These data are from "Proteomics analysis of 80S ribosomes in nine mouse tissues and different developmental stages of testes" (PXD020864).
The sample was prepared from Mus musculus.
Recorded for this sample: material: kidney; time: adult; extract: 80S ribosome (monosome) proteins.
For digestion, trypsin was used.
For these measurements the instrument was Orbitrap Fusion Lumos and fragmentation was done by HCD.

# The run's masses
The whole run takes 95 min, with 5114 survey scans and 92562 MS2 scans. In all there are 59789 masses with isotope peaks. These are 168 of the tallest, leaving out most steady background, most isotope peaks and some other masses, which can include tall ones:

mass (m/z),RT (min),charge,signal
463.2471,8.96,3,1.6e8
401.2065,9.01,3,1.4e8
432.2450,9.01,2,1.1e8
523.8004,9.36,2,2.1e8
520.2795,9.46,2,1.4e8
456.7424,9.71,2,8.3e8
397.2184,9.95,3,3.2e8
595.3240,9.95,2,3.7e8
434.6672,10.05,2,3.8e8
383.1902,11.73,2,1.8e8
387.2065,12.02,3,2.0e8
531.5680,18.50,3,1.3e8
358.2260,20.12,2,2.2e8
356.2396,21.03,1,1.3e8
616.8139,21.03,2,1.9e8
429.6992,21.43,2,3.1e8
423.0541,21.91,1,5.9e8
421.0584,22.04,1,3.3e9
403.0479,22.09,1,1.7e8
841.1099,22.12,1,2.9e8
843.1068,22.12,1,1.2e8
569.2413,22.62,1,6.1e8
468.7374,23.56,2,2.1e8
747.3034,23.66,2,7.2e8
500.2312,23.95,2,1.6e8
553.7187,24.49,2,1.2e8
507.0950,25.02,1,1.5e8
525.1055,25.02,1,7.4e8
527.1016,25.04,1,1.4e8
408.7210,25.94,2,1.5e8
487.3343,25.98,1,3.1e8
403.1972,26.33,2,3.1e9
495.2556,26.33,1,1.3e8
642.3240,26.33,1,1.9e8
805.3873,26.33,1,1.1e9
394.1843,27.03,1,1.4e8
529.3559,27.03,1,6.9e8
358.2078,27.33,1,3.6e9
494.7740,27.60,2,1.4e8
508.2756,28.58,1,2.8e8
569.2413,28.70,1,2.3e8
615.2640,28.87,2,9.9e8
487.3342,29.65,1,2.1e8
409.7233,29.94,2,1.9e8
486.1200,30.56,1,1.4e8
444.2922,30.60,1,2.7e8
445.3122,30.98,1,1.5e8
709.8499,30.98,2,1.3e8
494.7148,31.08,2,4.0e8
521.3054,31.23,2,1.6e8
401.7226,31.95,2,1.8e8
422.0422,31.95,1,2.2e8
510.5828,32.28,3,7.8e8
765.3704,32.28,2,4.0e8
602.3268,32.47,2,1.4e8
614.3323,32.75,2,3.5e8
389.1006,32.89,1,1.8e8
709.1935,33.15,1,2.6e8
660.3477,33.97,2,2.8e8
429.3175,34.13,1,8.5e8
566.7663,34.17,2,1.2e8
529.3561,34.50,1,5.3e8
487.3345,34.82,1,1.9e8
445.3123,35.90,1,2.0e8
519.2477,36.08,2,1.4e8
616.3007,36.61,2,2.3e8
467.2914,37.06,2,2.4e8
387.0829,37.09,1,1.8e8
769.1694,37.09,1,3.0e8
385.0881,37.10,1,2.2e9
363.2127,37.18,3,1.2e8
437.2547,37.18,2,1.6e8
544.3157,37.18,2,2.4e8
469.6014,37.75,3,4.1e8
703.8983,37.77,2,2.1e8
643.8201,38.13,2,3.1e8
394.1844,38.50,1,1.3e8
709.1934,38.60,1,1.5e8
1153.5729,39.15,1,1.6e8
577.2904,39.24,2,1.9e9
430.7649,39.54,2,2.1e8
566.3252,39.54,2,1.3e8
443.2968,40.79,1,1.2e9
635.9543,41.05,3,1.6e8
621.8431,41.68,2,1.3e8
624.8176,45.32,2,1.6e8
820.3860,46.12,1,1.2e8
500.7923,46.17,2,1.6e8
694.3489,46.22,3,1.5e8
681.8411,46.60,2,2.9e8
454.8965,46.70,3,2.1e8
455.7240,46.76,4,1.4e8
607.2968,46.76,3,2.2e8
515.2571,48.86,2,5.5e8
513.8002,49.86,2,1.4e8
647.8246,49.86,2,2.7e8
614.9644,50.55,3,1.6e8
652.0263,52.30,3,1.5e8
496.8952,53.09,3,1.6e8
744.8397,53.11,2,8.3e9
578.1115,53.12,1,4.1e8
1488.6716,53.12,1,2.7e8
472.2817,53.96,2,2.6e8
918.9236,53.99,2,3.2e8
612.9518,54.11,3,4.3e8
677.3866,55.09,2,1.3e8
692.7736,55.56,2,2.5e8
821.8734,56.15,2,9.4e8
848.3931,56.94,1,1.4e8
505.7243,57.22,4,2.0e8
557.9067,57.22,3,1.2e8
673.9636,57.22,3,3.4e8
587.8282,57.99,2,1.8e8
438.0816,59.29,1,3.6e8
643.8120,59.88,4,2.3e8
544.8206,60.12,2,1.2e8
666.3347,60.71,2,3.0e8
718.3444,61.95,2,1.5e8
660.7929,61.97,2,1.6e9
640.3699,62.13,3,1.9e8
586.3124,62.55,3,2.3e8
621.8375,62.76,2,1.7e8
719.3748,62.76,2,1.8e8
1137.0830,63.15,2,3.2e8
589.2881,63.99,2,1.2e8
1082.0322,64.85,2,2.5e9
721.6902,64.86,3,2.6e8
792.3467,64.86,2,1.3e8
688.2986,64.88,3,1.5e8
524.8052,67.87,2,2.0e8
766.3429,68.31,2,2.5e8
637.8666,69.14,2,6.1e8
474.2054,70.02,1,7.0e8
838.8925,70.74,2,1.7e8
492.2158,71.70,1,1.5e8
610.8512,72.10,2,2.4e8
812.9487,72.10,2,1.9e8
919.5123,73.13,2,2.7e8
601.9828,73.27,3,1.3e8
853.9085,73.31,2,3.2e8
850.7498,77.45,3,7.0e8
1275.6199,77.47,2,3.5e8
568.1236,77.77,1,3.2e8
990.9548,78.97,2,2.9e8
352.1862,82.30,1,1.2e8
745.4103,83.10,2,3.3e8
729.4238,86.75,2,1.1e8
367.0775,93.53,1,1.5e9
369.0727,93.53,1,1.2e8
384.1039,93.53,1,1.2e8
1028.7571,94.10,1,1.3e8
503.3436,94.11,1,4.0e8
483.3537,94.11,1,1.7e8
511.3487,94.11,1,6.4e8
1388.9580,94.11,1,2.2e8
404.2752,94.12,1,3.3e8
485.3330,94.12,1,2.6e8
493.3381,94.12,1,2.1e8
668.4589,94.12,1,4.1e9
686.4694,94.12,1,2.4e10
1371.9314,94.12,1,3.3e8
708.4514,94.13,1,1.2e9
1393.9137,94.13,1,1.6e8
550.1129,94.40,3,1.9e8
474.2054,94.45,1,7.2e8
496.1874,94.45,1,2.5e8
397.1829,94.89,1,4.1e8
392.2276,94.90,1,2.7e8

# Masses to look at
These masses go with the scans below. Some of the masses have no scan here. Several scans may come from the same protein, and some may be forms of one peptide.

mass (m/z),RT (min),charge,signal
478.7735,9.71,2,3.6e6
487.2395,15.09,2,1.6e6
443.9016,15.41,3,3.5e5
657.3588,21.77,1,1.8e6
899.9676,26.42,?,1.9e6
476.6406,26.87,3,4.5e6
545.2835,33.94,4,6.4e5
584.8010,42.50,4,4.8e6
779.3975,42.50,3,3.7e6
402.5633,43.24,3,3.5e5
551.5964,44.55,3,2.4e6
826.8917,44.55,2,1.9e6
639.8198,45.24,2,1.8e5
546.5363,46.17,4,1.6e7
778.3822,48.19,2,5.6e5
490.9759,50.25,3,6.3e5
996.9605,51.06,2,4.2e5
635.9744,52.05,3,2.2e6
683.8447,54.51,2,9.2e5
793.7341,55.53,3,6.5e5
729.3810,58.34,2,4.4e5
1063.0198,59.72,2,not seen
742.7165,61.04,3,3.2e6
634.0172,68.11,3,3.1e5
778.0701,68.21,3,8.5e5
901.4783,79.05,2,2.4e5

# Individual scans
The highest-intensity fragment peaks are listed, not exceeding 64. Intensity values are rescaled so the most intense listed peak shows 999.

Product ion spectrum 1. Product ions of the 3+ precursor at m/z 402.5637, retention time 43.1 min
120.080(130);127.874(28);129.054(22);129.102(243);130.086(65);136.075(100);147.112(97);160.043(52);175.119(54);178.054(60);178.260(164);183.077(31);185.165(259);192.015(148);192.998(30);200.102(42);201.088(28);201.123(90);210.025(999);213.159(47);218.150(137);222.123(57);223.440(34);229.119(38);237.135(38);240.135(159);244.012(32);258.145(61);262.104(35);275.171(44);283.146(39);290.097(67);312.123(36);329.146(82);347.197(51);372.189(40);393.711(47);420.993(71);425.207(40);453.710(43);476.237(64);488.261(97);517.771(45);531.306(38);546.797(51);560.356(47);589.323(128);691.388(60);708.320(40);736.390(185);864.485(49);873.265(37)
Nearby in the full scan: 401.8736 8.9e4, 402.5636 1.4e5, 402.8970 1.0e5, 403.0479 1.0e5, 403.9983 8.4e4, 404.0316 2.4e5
Plausible peptides:
- LVEKFLEEAK [confident]
Protein: Alpha-1-antitrypsin 1-4 (Serpina1d, Q00897) (or a close relative)
Peak identities: 185.165 (a2) | 129.102 (y1-H2O) | 736.390 (y6) | 218.150 (y2) | 120.080 (immonium F) | 589.323 (y5) | 488.261 (y8-H2O(2+)) | 147.112 (y1) | 201.123 (y2-NH3) | 130.086 (y1-NH3) | 476.237 (y4) | 546.797 (y9(2+)) | 347.197 (y3) | 864.485 (y7) | 213.159 (b2)

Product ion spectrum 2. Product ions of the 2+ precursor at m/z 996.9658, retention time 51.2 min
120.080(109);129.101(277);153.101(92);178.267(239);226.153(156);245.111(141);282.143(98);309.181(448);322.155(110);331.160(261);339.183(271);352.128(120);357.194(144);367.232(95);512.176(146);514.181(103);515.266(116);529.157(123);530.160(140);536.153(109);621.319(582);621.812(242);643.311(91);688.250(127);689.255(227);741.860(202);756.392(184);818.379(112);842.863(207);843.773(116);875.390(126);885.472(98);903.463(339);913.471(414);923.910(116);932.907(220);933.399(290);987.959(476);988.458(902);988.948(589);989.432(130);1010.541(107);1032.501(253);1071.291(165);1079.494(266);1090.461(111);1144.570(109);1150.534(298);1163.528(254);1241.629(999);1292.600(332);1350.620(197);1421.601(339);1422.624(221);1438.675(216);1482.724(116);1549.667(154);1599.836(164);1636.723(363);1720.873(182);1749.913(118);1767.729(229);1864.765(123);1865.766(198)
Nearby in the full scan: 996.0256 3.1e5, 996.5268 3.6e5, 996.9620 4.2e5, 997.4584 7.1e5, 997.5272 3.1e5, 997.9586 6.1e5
Plausible peptides:
- KPMSQEEMEFIQRGGPE [fairly confident]
Protein: Alpha-ketoglutarate dehydrogenase component 4 (Kgd4, Q9CQX8)
Peak identities: 988.458 (prec-NH3(2+)) | 987.959 (prec-H2O(2+)) | 1636.723 (y14) | 903.463 (y8) | 1421.601 (y12) | 1292.600 (y11) | 339.183 (b3-H2O) | 1163.528 (y10) | 1032.501 (y9) | 1767.729 (y15) | 932.907 (y16(2+)) | 1350.620 (b11) | 756.392 (y7) | 226.153 (b2) | 1549.667 (y13) | 357.194 (b3) | 245.111 (y2) | 875.390 (y15-H2O(2+)) | 923.910 (y16-H2O(2+)) | 515.266 (y5) | 1090.461 (b9) | 120.080 (immonium F) | 885.472 (y8-H2O) | 643.311 (y6)

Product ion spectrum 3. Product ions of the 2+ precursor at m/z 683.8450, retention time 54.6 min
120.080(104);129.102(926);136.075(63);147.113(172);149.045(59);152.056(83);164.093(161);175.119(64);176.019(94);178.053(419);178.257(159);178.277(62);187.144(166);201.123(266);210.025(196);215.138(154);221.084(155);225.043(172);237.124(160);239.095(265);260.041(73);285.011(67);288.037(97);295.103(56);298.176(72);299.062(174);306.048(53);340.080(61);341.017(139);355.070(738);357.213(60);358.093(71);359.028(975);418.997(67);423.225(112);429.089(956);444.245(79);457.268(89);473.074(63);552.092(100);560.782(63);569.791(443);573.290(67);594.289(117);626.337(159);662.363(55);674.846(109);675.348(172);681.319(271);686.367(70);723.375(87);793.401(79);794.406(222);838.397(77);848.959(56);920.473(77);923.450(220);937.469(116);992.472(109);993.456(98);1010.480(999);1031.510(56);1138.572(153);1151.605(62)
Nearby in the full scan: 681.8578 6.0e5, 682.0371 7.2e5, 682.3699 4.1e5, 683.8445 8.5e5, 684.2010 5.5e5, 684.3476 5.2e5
Plausible peptides:
- DLKSELSGNFEK [confident]
Protein: Annexin A11 (Anxa11, P97384)
Peak identities: 1010.480 (y9) | 129.102 (y1-H2O) | 569.791 (y10(2+)) | 681.319 (y6) | 201.123 (a2) | 794.406 (y7) | 923.450 (y8) | 147.113 (y1) | 675.348 (prec-H2O(2+) 13C) | 626.337 (y11(2+)) | 1138.572 (y10) | 594.289 (y5) | 423.225 (y3) | 674.846 (prec-H2O(2+)) | 992.472 (y9-H2O) | 120.080 (immonium F) | 993.456 (y9-NH3) | 444.245 (b4) | 686.367 (b6) | 573.290 (b5) | 560.782 (y10-H2O(2+)) | 357.213 (b3)
Likely interfering peptide: TLTIVDTGIGM[Oxidation]TK (2+, m/z 683.36): 215.138 (b2) | 723.375 (y7) | 838.397 (y8) | 937.469 (y9) | 1151.605 (y11)

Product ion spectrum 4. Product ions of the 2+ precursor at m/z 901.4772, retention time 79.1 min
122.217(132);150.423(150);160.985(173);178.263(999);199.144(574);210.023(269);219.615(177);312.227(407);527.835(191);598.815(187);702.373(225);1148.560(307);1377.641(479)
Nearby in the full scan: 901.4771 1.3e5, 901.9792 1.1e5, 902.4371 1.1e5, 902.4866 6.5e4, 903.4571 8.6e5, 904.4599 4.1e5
Plausible peptides:
- VVLLTQEMDAGIQAWK [fairly confident]
Protein: Large ribosomal subunit protein mL52 (Mrpl52, Q9D0Y8)
Peak identities: 199.144 (b2) | 1377.641 (y12) | 312.227 (b3) | 1148.560 (y10)

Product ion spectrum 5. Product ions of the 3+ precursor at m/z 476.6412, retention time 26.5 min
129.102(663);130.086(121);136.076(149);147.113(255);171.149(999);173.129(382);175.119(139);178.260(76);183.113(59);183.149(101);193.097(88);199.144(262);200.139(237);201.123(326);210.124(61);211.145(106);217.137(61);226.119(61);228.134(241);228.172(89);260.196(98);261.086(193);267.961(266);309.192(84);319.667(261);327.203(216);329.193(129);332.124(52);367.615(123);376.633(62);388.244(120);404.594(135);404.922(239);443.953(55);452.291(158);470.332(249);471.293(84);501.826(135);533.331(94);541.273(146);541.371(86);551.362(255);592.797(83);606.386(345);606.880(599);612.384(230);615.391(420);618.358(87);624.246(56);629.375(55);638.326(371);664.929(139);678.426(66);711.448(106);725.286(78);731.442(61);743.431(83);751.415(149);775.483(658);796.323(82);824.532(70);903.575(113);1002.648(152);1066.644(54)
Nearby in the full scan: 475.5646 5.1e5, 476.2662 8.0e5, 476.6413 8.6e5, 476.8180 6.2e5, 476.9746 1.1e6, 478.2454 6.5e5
Plausible peptides:
- VVQVVKPHAPLIK [confident]
Protein: Alpha-ketoglutarate dehydrogenase component 4 (Kgd4, Q9CQX8)
Peak identities: 171.149 (a2) | 129.102 (y1-H2O) | 775.483 (y7) | 606.880 (y11-NH3(2+)) | 615.391 (y11(2+)) | 199.144 (b2) | 551.362 (y10(2+)) | 147.113 (y1) | 470.332 (y4) | 228.134 (int. VQ) | 200.139 (int. VQ-CO) | 327.203 (b3) | 452.291 (y8(2+)) | 1002.648 (y9) | 664.929 (y12(2+)) | 501.826 (y9(2+)) | 130.086 (y1-NH3) | 388.244 (y7(2+)) | 903.575 (y8) | 211.145 (int. PL) | 183.149 (int. PL-CO) | 260.196 (y2) | 228.172 (int. VK) | 541.371 (y5) | 309.192 (b3-H2O) | 678.426 (y6) | 629.375 (int. PHAPLI)

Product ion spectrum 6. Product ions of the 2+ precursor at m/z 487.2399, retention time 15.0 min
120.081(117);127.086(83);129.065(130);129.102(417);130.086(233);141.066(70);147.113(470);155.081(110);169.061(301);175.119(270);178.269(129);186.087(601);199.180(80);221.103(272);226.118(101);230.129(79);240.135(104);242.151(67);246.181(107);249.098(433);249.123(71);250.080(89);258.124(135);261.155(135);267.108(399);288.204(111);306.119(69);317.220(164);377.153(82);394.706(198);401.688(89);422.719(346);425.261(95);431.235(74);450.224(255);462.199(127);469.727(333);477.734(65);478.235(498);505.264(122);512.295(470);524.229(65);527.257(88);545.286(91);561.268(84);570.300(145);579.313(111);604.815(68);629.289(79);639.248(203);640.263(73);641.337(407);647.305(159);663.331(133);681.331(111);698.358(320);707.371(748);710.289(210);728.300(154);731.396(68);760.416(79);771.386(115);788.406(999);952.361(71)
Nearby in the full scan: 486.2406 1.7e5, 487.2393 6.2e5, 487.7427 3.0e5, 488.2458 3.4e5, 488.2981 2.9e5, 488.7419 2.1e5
Plausible peptides:
- EHGAFDAVK [confident]
Protein: C-1-tetrahydrofolate synthase, cytoplasmic (Mthfd1, Q922D8)
Peak identities: 707.371 (y7) | 478.235 (prec-H2O(2+)) | 147.113 (y1) | 249.098 (b2-H2O) | 129.102 (y1-H2O) | 267.108 (b2) | 422.719 (y8(2+)) | 130.086 (y1-NH3) | 710.289 (b7-H2O) | 639.248 (b6-H2O) | 317.220 (y3) | 728.300 (b7) | 120.081 (immonium F) | 579.313 (y5) | 246.181 (y2) | 377.153 (b4-H2O) | 306.119 (b3-H2O) | 524.229 (b5-H2O)

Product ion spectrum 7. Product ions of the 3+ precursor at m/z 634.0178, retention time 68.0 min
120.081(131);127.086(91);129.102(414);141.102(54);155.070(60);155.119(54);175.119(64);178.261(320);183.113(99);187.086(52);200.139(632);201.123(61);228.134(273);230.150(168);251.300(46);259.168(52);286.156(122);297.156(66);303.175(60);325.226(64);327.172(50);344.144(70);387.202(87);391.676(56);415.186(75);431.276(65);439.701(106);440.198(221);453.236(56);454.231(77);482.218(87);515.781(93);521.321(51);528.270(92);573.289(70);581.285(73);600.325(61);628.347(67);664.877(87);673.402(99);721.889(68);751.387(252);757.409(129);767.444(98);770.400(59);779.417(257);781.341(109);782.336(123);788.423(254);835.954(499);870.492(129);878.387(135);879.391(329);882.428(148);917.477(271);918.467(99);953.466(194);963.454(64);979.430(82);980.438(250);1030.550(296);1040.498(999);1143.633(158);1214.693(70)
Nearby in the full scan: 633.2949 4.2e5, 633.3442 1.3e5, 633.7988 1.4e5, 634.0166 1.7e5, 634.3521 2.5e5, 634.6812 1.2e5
Plausible peptides:
- TKLDDLALLEDLEKQR [confident]
Protein: Serine/threonine-protein kinase PRP4 homolog (Prp4k, Q61136)
Peak identities: 835.954 (y14(2+)) | 1030.550 (y8) | 917.477 (y7) | 779.417 (y13(2+)) | 788.423 (y6) | 230.150 (b2) | 1143.633 (y9) | 757.409 (b7) | 870.492 (b8) | 286.156 (y2-NH3) | 673.402 (y5) | 515.781 (y8(2+)) | 415.186 (int. DDLA) | 344.144 (int. LDD) | 1214.693 (y10) | 573.289 (b5) | 721.889 (y12(2+)) | 628.347 (prec-NH3(3+)) | 431.276 (y3) | 175.119 (y1) | 325.226 (b3-H2O) | 303.175 (y2) | 770.400 (y6-H2O)
Likely interfering peptide: NISAMGLYWGR (2+, m/z 634.32): 228.134 (b2) | 581.285 (y4) | 751.387 (y6) | 882.428 (y7) | 953.466 (y8) | 1040.498 (y9)

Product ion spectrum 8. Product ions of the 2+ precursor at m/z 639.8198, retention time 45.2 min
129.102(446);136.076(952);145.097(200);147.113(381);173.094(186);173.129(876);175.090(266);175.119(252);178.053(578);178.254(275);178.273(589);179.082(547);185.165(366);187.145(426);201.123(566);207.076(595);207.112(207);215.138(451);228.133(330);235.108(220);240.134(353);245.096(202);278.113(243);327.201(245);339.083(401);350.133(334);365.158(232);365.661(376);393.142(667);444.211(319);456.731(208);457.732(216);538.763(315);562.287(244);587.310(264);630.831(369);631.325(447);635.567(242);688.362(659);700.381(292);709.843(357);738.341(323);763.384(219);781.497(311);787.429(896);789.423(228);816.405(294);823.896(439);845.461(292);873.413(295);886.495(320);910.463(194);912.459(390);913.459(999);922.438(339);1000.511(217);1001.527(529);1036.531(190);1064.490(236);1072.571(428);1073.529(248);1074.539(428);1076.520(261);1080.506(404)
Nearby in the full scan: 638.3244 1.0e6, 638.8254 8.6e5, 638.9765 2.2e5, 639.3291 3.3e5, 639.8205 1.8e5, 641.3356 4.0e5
Plausible peptides:
- [Carbamyl]-YADVVTTTTHK [fairly confident]
Protein: Serine hydroxymethyltransferase, mitochondrial (Shmt2, Q9CZN7)
Peak identities: 136.076 (immonium Y) | 787.429 (y7) | 393.142 (b3) | 688.362 (y6) | 207.076 (b1) | 179.082 (a1) | 1001.527 (y9) | 129.102 (y1-H2O) | 1072.571 (y10) | 147.113 (y1) | 886.495 (y8) | 587.310 (y5) | 278.113 (b2)

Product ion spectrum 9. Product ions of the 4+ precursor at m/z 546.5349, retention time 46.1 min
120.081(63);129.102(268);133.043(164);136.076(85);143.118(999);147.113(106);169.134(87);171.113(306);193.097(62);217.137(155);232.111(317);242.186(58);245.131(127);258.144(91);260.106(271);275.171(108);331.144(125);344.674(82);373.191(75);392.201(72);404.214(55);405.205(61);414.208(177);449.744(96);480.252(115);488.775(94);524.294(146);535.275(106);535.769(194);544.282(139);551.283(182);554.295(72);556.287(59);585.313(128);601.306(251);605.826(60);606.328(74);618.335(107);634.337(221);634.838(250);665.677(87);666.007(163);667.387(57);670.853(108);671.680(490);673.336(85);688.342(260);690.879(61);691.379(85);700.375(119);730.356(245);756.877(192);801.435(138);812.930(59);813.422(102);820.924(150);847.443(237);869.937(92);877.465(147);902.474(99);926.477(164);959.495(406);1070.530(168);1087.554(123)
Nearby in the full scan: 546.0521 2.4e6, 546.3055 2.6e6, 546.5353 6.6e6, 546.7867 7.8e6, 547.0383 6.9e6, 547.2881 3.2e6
Plausible peptides:
- AVC[Carbamidomethyl]VLKGDGPVQGTIHFEQK [confident]
Protein: Superoxide dismutase [Cu-Zn] (Sod1, P08228)
Peak identities: 143.118 (a2) | 671.680 (y18(3+)) | 959.495 (y8) | 232.111 (int. VC[Carbamidomethyl]-CO) | 171.113 (b2) | 260.106 (int. VC[Carbamidomethyl]) | 129.102 (y1-H2O) | 688.342 (y5) | 535.769 (y9-NH3(2+)) | 756.877 (y14(2+)) | 551.283 (y4) | 1070.530 (y9-NH3) | 133.043 (immonium C(cam)) | 820.924 (y15(2+)) | 877.465 (y16(2+)) | 544.282 (y9(2+)) | 585.313 (y16(3+)) | 331.144 (b3) | 1087.554 (y9) | 480.252 (y8(2+)) | 670.853 (y12(2+)) | 275.171 (y2) | 618.335 (y17(3+)) | 535.275 (y9-H2O(2+)) | 147.113 (y1) | 902.474 (y7) | 258.144 (y2-NH3) | 344.674 (y5(2+)) | 373.191 (int. C[Carbamidomethyl]VL) | 120.081 (immonium F) | 242.186 (int. LK) | 404.214 (y3)

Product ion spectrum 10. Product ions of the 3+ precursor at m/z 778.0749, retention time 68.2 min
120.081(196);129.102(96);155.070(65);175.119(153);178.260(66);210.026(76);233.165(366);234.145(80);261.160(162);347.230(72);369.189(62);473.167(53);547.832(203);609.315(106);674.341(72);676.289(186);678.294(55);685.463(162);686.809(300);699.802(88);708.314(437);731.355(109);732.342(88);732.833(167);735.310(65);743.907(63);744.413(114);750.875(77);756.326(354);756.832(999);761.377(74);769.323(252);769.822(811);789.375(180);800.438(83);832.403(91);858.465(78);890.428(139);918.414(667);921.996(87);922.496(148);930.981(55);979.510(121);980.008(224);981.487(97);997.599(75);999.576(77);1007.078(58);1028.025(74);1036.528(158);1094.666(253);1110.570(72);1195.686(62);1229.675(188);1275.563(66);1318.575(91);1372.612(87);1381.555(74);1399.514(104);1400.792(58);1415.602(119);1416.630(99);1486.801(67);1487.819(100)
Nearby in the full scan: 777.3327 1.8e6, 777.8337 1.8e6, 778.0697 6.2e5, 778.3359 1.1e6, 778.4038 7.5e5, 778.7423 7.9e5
Plausible peptides:
- IFNN[Deamidated]GADLSGITEENAPLKLSK [leaning]
Protein: Alpha-1-antitrypsin 1-4 (Serpina1d, Q00897) (or a close relative), if the peptide is right
Peak identities: 233.165 (a2) | 980.008 (y19(2+) 13C) | 120.081 (immonium F) | 1229.675 (y11) | 261.160 (b2) | 685.463 (y6) | 1036.528 (y20(2+)) | 922.496 (y18(2+) 13C) | 979.510 (y19(2+)) | 129.102 (y1-H2O) | 921.996 (y18(2+)) | 234.145 (y2) | 999.576 (y9) | 1028.025 (y20-NH3(2+)) | 347.230 (y3) | 1486.801 (y14) | 743.907 (y14(2+))

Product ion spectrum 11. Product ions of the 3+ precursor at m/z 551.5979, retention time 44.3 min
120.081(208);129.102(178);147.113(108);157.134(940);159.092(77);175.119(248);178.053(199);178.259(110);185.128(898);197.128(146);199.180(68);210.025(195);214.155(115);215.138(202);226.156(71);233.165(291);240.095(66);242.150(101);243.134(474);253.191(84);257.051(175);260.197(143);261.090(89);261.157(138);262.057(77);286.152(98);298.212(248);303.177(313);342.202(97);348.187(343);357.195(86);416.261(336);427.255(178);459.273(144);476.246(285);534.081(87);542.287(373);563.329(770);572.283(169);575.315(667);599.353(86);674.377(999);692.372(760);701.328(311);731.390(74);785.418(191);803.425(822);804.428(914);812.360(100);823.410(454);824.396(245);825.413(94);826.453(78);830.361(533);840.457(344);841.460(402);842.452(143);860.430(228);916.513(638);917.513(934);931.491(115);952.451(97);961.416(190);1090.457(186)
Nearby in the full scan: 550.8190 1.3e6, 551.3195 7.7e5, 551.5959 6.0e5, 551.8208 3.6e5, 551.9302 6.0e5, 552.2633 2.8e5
Relative to scan 2, the neutral mass is about 340.15 Da lighter. Recurring here: that scan's b2, b3 and b9. Moved by the same mass: that scan's y5 to 175.119 (y1 here), y8 to 563.329 (y4 here), y9 to 692.372 (y5 here), y11 to 952.451 (y7 here).
Plausible peptides:
- KPMSQEEMEFIQR [confident]
Protein: Alpha-ketoglutarate dehydrogenase component 4 (Kgd4, Q9CQX8)
Peak identities: 563.329 (y4) | 692.372 (y5) | 830.361 (b7) | 823.410 (y6) | 416.261 (y3) | 303.177 (y2) | 701.328 (b6) | 175.119 (y1) | 120.081 (immonium F) | 961.416 (b8) | 1090.457 (b9) | 572.283 (b5) | 812.360 (b7-H2O) | 286.152 (y2-NH3) | 952.451 (y7) | 357.195 (b3) | 226.156 (b2)
Likely interfering peptide: ALLEVVQSGGK (2+, m/z 550.82): 147.113 (y1) | 185.128 (b2) | 261.157 (y3) | 298.212 (b3) | 348.187 (y4) | 427.255 (b4) | 476.246 (y5) | 575.315 (y6) | 803.425 (y8) | 916.513 (y9)

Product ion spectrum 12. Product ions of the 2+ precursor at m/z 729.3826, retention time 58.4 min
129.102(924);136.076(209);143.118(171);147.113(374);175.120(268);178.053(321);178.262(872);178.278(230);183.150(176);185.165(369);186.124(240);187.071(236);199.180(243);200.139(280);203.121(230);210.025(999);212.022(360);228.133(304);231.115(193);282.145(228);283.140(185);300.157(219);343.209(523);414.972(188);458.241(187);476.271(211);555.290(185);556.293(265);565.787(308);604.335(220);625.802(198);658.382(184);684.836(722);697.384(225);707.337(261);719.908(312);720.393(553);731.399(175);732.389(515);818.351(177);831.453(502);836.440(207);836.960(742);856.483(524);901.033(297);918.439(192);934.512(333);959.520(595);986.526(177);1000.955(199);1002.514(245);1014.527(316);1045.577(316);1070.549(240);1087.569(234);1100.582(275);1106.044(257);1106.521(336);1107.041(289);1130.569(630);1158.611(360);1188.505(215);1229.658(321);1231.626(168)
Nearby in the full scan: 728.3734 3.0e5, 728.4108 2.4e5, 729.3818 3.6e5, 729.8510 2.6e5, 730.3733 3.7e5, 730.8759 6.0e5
Plausible peptides:
- EGLAQQVQQSLEK [confident]
Protein: Protein phosphatase 1 regulatory subunit 21 (Ppp1r21, Q3TDD9)
Peak identities: 129.102 (y1-H2O) | 959.520 (y8) | 732.389 (y6) | 831.453 (y7) | 147.113 (y1) | 1158.611 (y10) | 1070.549 (y9-NH3) | 187.071 (b2) | 1087.569 (y9) | 282.145 (b3-H2O) | 604.335 (y5) | 300.157 (b3) | 476.271 (y4) | 836.440 (b8-H2O)

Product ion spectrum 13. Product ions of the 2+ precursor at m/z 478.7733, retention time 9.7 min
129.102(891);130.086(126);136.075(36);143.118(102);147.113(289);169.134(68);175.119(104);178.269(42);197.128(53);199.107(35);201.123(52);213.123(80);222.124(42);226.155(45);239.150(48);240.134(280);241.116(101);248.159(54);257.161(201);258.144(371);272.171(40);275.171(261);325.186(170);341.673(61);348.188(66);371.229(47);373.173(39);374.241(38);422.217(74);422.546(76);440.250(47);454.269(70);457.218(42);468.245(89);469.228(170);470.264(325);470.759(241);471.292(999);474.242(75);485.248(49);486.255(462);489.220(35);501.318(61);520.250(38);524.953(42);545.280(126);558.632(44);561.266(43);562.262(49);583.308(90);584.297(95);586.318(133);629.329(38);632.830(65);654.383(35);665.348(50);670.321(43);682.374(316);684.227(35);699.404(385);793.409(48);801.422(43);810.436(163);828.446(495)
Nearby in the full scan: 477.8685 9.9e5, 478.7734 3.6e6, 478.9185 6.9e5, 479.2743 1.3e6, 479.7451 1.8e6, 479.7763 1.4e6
Plausible peptides:
- EKLDNLPK [fairly confident]
Protein: Ankyrin repeat and EF-hand domain-containing protein 1 (Ankef1, Q9D2J7)
Peak identities: 471.292 (y4) | 129.102 (y1-H2O) | 486.255 (b4) | 699.404 (y6) | 258.144 (b2) | 470.264 (prec-NH3(2+)) | 682.374 (y6-NH3) | 147.113 (y1) | 240.134 (b2-H2O) | 325.186 (int. NLP) | 469.228 (b4-NH3) | 810.436 (b7) | 586.318 (y5) | 130.086 (y1-NH3) | 241.116 (b2-NH3) | 468.245 (b4-H2O) | 454.269 (y4-NH3) | 348.188 (b6-H2O(2+)) | 793.409 (b7-NH3) | 371.229 (b3) | 226.155 (y2-H2O)

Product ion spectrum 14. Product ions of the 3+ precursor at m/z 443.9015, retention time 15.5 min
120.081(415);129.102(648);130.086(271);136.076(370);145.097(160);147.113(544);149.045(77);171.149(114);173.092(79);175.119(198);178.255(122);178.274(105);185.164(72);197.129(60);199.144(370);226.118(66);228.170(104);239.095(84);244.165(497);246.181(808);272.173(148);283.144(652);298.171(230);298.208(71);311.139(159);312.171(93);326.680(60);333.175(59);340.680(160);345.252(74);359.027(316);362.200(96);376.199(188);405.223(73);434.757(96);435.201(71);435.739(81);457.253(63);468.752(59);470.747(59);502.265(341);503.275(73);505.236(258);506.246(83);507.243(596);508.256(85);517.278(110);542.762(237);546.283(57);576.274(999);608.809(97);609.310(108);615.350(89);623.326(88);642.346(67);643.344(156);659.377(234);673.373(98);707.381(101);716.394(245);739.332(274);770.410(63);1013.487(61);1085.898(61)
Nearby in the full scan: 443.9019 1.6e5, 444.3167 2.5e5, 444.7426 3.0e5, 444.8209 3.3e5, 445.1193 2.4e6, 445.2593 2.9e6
Compared with scan 6, the neutral mass is about 356.22 Da heavier. Recurring here: that scan's y1, y2 and y7. Moved by the same mass: that scan's b2 to 623.326 (b5 here).
Plausible peptides:
- LSREHGAFDAVK [confident]
Protein: C-1-tetrahydrofolate synthase, cytoplasmic (Mthfd1, Q922D8)
Peak identities: 246.181 (y2) | 129.102 (y1-H2O) | 507.243 (b9(2+)) | 147.113 (y1) | 120.081 (immonium F) | 130.086 (y1-NH3) | 542.762 (b10(2+)) | 376.199 (b7(2+)) | 340.680 (b6(2+)) | 609.310 (y11(2+) 13C) | 228.170 (y2-H2O) | 707.381 (y7) | 608.809 (y11(2+)) | 312.171 (b5(2+)) | 623.326 (b5) | 1013.487 (b9)

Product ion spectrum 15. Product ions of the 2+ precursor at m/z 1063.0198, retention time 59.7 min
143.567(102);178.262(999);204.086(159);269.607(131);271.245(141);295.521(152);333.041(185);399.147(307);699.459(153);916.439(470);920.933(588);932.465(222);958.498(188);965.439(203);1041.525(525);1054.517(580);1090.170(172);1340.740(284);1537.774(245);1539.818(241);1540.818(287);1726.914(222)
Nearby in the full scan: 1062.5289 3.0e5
Plausible peptides:
- C[Carbamidomethyl]THWAEGGQGALALAQ[Deamidated]AVQR [doubtful]
- C[Carbamidomethyl]THWAEGGQGALALAQAVQ[Deamidated]R [doubtful]
- C[Carbamidomethyl]THWAEGGQ[Deamidated]GALALAQAVQR [doubtful]
Same sequence; the site is what is uncertain.
Protein: C-1-tetrahydrofolate synthase, cytoplasmic (Mthfd1, Q922D8), if the peptide is right
Peak identities, assuming the first: 1054.517 (prec-NH3(2+)) | 399.147 (b3) | 1540.818 (y16) | 1340.740 (y14) | 1726.914 (y17)

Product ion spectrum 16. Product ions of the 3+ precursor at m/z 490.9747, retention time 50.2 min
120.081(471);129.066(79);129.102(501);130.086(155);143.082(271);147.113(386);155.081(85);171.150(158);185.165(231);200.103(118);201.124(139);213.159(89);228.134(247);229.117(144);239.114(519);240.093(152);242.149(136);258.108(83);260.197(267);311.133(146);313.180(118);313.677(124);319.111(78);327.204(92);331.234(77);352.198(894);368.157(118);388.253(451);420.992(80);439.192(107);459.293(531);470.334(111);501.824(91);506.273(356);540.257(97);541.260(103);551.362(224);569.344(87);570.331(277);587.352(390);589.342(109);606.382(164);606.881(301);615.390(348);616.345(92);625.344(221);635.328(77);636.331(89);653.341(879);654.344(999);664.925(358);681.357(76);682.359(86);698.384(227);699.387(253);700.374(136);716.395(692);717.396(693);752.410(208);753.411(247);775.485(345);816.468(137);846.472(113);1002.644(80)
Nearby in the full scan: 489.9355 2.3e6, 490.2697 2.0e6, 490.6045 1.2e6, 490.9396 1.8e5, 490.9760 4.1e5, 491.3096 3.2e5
Compared with scan 5, this peptide measures about 43.00 Da heavier. The peaks in common include that scan's y2, y4, y7, y9, y9(2+), y10(2+), y11(2+) and y12(2+). Shifted by that mass: scan 5's b2 to 242.149.
Plausible peptides:
- [Carbamyl]-VVQVVKPHAPLIK [leaning]
Protein: Alpha-ketoglutarate dehydrogenase component 4 (Kgd4, Q9CQX8), if the peptide is right
Peak identities: 352.198 (b3-H2O) | 129.102 (y1-H2O) | 147.113 (y1) | 664.925 (y12(2+)) | 615.390 (y11(2+)) | 775.485 (y7) | 606.881 (y11-NH3(2+)) | 143.082 (b1) | 260.197 (y2) | 551.362 (y10(2+)) | 130.086 (y1-NH3) | 242.149 (b2) | 470.334 (y4) | 327.204 (int. VQV) | 501.824 (y9(2+)) | 1002.644 (y9)

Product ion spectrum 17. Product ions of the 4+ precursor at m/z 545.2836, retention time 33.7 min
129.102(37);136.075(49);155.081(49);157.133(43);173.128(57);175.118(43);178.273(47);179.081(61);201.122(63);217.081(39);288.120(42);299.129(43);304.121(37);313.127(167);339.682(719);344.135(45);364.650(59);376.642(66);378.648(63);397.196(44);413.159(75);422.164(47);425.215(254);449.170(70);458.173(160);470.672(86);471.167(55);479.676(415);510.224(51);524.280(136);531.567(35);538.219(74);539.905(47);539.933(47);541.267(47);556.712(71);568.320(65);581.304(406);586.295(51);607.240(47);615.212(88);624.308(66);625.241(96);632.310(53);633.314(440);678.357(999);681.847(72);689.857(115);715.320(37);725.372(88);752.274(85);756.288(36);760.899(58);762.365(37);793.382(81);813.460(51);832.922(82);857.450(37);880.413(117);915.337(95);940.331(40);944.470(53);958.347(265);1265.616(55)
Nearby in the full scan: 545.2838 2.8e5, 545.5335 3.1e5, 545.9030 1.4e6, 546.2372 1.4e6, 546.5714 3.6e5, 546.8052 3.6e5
Plausible peptides:
- LSEALGSAALPSHSSAISQHSK [fairly confident]
Protein: a variant or close relative of Alpha-ketoglutarate dehydrogenase component 4 (Kgd4, Q9CQX8)
Peak identities: 633.314 (y12(2+)) | 689.857 (y13(2+)) | 725.372 (y14(2+)) | 832.922 (y17(2+)) | 624.308 (y12-H2O(2+)) | 201.122 (b2) | 760.899 (y15(2+)) | 173.128 (a2) | 1265.616 (y12) | 944.470 (y9) | 586.295 (y5) | 541.267 (y10(2+)) | 129.102 (y1-H2O) | 857.450 (y8)

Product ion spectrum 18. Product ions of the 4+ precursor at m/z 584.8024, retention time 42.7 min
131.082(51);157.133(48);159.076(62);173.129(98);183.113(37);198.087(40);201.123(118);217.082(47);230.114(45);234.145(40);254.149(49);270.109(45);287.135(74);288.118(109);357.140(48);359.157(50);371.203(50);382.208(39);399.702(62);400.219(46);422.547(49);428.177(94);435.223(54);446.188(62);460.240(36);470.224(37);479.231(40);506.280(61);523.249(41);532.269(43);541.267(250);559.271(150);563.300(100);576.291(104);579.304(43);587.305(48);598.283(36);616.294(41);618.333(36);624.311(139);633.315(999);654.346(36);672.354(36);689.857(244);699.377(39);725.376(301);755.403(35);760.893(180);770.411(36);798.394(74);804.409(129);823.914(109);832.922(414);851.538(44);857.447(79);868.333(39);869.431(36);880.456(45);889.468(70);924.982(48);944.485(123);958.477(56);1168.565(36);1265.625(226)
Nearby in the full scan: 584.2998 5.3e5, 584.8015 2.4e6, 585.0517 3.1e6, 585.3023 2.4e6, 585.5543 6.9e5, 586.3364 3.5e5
Plausible peptides:
- LSASEALGSAALPSHSSAISQHSK [confident]
Protein: Alpha-ketoglutarate dehydrogenase component 4 (Kgd4, Q9CQX8)
Peak identities: 633.315 (y12(2+)) | 832.922 (y17(2+)) | 725.376 (y14(2+)) | 541.267 (y10(2+)) | 689.857 (y13(2+)) | 1265.625 (y12) | 760.893 (y15(2+)) | 559.271 (b6) | 624.311 (y12-H2O(2+)) | 804.409 (y16(2+)) | 944.485 (y9) | 201.123 (b2) | 288.118 (int. ASE) | 823.914 (y17-H2O(2+)) | 173.129 (a2) | 857.447 (y8) | 798.394 (b9-H2O) | 287.135 (int. GSAA) | 889.468 (y18(2+)) | 159.076 (int. SA) | 958.477 (b11) | 131.082 (int. SA-CO) | 359.157 (int. ASEA) | 371.203 (y3) | 422.547 (y12(3+)) | 254.149 (b3-H2O) | 924.982 (y19(2+)) | 217.082 (int. SE) | 400.219 (int. AISQ) | 880.456 (y18-H2O(2+)) | 270.109 (int. ASE-H2O) | 230.114 (int. SAA) | 532.269 (y10-H2O(2+)) | 234.145 (y2) | 699.377 (y6) | 183.113 (b2-H2O) | 470.224 (b5-H2O) | 460.240 (y13(3+)) | 672.354 (b7) | 654.346 (b7-H2O) | 869.431 (b10-H2O) | 770.411 (y7) | 1168.565 (y11)

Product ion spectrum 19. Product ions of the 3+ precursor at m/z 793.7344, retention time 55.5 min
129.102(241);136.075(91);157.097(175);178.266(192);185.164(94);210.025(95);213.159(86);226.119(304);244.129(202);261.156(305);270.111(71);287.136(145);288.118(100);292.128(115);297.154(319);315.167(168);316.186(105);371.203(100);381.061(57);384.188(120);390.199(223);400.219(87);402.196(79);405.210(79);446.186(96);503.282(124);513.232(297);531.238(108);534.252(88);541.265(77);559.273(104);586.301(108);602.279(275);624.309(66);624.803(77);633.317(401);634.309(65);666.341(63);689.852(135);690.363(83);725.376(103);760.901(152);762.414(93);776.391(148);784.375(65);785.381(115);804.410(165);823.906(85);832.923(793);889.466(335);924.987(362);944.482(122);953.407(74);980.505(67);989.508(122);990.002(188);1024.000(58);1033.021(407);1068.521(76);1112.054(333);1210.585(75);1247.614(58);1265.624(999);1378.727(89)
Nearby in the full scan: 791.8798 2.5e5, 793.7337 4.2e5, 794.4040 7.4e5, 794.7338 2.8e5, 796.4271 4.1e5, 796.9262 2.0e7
Against scan 18, this peptide measures about 43.00 Da heavier. Recurring here: that scan's y12(2+), y13(2+), y14(2+), y15(2+), y16(2+), y17(2+), y18(2+) and y19(2+). Moved by the same mass: scan 18's b2 to 244.129, b6 to 602.279.
Plausible peptides:
- [Carbamyl]-LSASEALGSAALPSHSSAISQHSK [fairly confident]
Protein: Alpha-ketoglutarate dehydrogenase component 4 (Kgd4, Q9CQX8)
Peak identities: 1265.624 (y12) | 832.923 (y17(2+)) | 1033.021 (y21(2+)) | 633.317 (y12(2+)) | 924.987 (y19(2+)) | 889.466 (y18(2+)) | 1112.054 (y23(2+)) | 297.154 (b3-H2O) | 226.119 (b2-H2O) | 513.232 (b5-H2O) | 602.279 (b6) | 129.102 (a1) | 244.129 (b2) | 990.002 (y20(2+) 13C) | 157.097 (b1) | 315.167 (b3) | 804.410 (y16(2+)) | 760.901 (y15(2+)) | 287.136 (int. GSAA) | 689.852 (y13(2+)) | 944.482 (y9) | 989.508 (y20(2+)) | 384.188 (b4-H2O) | 586.301 (y5) | 531.238 (b5) | 725.376 (y14(2+)) | 288.118 (int. ASE) | 371.203 (y3) | 1378.727 (y13) | 400.219 (int. AISQ) | 823.906 (y17-H2O(2+)) | 402.196 (b4) | 624.803 (y12-NH3(2+)) | 541.265 (y10(2+)) | 1068.521 (y22(2+)) | 270.111 (int. ASE-H2O) | 980.505 (y20-H2O(2+)) | 624.309 (y12-H2O(2+)) | 1024.000 (y21-H2O(2+)) | 1247.614 (y12-H2O)

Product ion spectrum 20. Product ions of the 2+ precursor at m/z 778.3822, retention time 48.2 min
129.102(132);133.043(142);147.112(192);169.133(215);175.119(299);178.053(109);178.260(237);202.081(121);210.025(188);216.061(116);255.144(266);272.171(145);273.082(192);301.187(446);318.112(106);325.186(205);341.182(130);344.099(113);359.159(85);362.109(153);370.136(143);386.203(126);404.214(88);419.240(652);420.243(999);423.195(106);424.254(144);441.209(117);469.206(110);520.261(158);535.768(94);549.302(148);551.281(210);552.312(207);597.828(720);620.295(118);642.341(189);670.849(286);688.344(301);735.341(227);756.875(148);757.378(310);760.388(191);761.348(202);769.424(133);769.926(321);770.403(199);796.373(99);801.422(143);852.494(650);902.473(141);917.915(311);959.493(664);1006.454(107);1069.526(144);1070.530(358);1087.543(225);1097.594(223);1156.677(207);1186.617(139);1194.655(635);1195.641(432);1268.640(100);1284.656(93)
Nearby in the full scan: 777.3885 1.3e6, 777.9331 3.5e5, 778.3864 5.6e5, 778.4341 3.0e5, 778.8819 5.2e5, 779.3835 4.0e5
Against scan 9, the neutral mass is about 627.36 Da lighter. Recurring here: scan 9's y1, y3, y4, y5, y7, y8, y9 and y12(2+).
Plausible peptides:
- [Carbamyl]-GDGPVQGTIHFEQK [leaning]
Protein: Superoxide dismutase [Cu-Zn] (Sod1, P08228), if the peptide is right
Peak identities: 959.493 (y8) | 1070.530 (y9-NH3) | 688.344 (y5) | 670.849 (y12(2+)) | 1087.543 (y9) | 551.281 (y4) | 325.186 (int. PVQ) | 147.112 (y1) | 273.082 (b3) | 642.341 (y11(2+)) | 801.422 (y6) | 370.136 (b4) | 902.473 (y7) | 1186.617 (y10) | 129.102 (y1-H2O) | 386.203 (y3-H2O) | 441.209 (a5) | 216.061 (b2) | 469.206 (b5) | 535.768 (y9-NH3(2+)) | 404.214 (y3)

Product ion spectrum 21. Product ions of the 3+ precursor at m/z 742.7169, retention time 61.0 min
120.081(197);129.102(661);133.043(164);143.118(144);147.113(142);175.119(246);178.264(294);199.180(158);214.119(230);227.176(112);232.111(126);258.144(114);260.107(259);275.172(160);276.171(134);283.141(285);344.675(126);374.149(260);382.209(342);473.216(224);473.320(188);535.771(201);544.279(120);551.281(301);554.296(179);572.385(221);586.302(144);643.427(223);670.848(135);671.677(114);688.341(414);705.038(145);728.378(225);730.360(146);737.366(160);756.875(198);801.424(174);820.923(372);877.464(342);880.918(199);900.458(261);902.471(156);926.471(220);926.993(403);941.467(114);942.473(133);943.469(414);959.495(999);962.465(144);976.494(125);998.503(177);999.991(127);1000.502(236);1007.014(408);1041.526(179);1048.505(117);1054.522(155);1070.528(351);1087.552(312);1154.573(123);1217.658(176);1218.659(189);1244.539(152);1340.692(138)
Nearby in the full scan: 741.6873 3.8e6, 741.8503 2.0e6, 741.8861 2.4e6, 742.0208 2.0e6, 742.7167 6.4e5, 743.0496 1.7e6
Compared with scan 9, this peptide measures about 43.02 Da heavier. Recurring here: that scan's y8, y9, y9(2+), y12(2+), y14(2+), y15(2+), y16(2+) and y18(3+).
Plausible peptides:
- [Carbamyl]-AVC[Carbamidomethyl]VLKGDGPVQGTIHFEQK [leaning]
Protein: Superoxide dismutase [Cu-Zn] (Sod1, P08228), if the peptide is right
Peak identities: 959.495 (y8) | 129.102 (y1-H2O) | 688.341 (y5) | 943.469 (b9) | 1007.014 (y18(2+)) | 926.993 (y17(2+)) | 820.923 (y15(2+)) | 1070.528 (y9-NH3) | 877.464 (y16(2+)) | 382.209 (int. GPVQ) | 1087.552 (y9) | 551.281 (y4) | 374.149 (b3) | 260.107 (int. VC[Carbamidomethyl]) | 214.119 (b2) | 473.216 (b4) | 535.771 (y9-NH3(2+)) | 756.875 (y14(2+)) | 120.081 (immonium F) | 998.503 (y18-NH3(2+)) | 801.424 (y6) | 133.043 (immonium C(cam)) | 275.172 (y2) | 902.471 (y7) | 586.302 (b5) | 147.113 (y1) | 1340.692 (y12) | 670.848 (y12(2+)) | 942.473 (y8-NH3) | 232.111 (int. VC[Carbamidomethyl]-CO) | 344.675 (y5(2+)) | 976.494 (b18(2+)) | 544.279 (y9(2+)) | 258.144 (y2-NH3) | 671.677 (y18(3+))

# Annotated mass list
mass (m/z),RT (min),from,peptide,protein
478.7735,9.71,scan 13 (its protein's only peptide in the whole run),EKLDNLPK,Ankef1 (rests on one peptide)
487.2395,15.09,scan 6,EHGAFDAVK,Mthfd1
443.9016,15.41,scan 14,LSREHGAFDAVK,Mthfd1
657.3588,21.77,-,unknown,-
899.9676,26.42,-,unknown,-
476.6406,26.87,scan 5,VVQVVKPHAPLIK,Kgd4
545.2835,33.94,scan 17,LSEALGSAALPSHSSAISQHSK,a variant or close relative of Kgd4
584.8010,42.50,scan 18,LSASEALGSAALPSHSSAISQHSK,Kgd4
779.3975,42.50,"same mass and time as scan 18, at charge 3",LSASEALGSAALPSHSSAISQHSK,Kgd4
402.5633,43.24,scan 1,LVEKFLEEAK,Serpina1d (or a close relative)
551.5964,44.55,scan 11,KPMSQEEMEFIQR,Kgd4
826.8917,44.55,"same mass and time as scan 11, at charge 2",KPMSQEEMEFIQR,Kgd4
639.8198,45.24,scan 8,[Carbamyl]-YADVVTTTTHK,Shmt2
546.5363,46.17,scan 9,AVC[Carbamidomethyl]VLKGDGPVQGTIHFEQK,Sod1
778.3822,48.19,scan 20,[Carbamyl]-GDGPVQGTIHFEQK (uncertain),"Sod1, if the peptide is right"
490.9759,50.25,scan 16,[Carbamyl]-VVQVVKPHAPLIK (uncertain),"Kgd4, if the peptide is right"
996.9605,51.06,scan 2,KPMSQEEMEFIQRGGPE,Kgd4
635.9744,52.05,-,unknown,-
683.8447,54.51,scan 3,DLKSELSGNFEK,Anxa11
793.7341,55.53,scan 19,[Carbamyl]-LSASEALGSAALPSHSSAISQHSK,Kgd4
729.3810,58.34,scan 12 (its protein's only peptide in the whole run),EGLAQQVQQSLEK,Ppp1r21 (rests on one peptide)
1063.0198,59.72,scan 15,C[Carbamidomethyl]THWAEGGQGALALAQ[Deamidated]AVQR (only a guess),"Mthfd1, if the peptide is right"
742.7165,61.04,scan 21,[Carbamyl]-AVC[Carbamidomethyl]VLKGDGPVQGTIHFEQK (uncertain),"Sod1, if the peptide is right"
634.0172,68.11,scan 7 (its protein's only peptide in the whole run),TKLDDLALLEDLEKQR,Prp4k (rests on one peptide)
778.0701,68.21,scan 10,IFNN[Deamidated]GADLSGITEENAPLKLSK (uncertain),"Serpina1d (or a close relative), if the peptide is right"
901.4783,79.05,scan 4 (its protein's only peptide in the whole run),VVLLTQEMDAGIQAWK,Mrpl52 (rests on one peptide)

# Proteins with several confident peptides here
- Scans 2, 5, 11, 17, 18 and 19: 5 peptides of Alpha-ketoglutarate dehydrogenase component 4 (Kgd4, Q9CQX8) or of its close relatives. Scan 16 may belong here too.
- Scans 6 and 14: 2 peptides of C-1-tetrahydrofolate synthase, cytoplasmic (Mthfd1, Q922D8). These scans cover residues 773-784 of its 935 residues. Scan 15 may belong here too.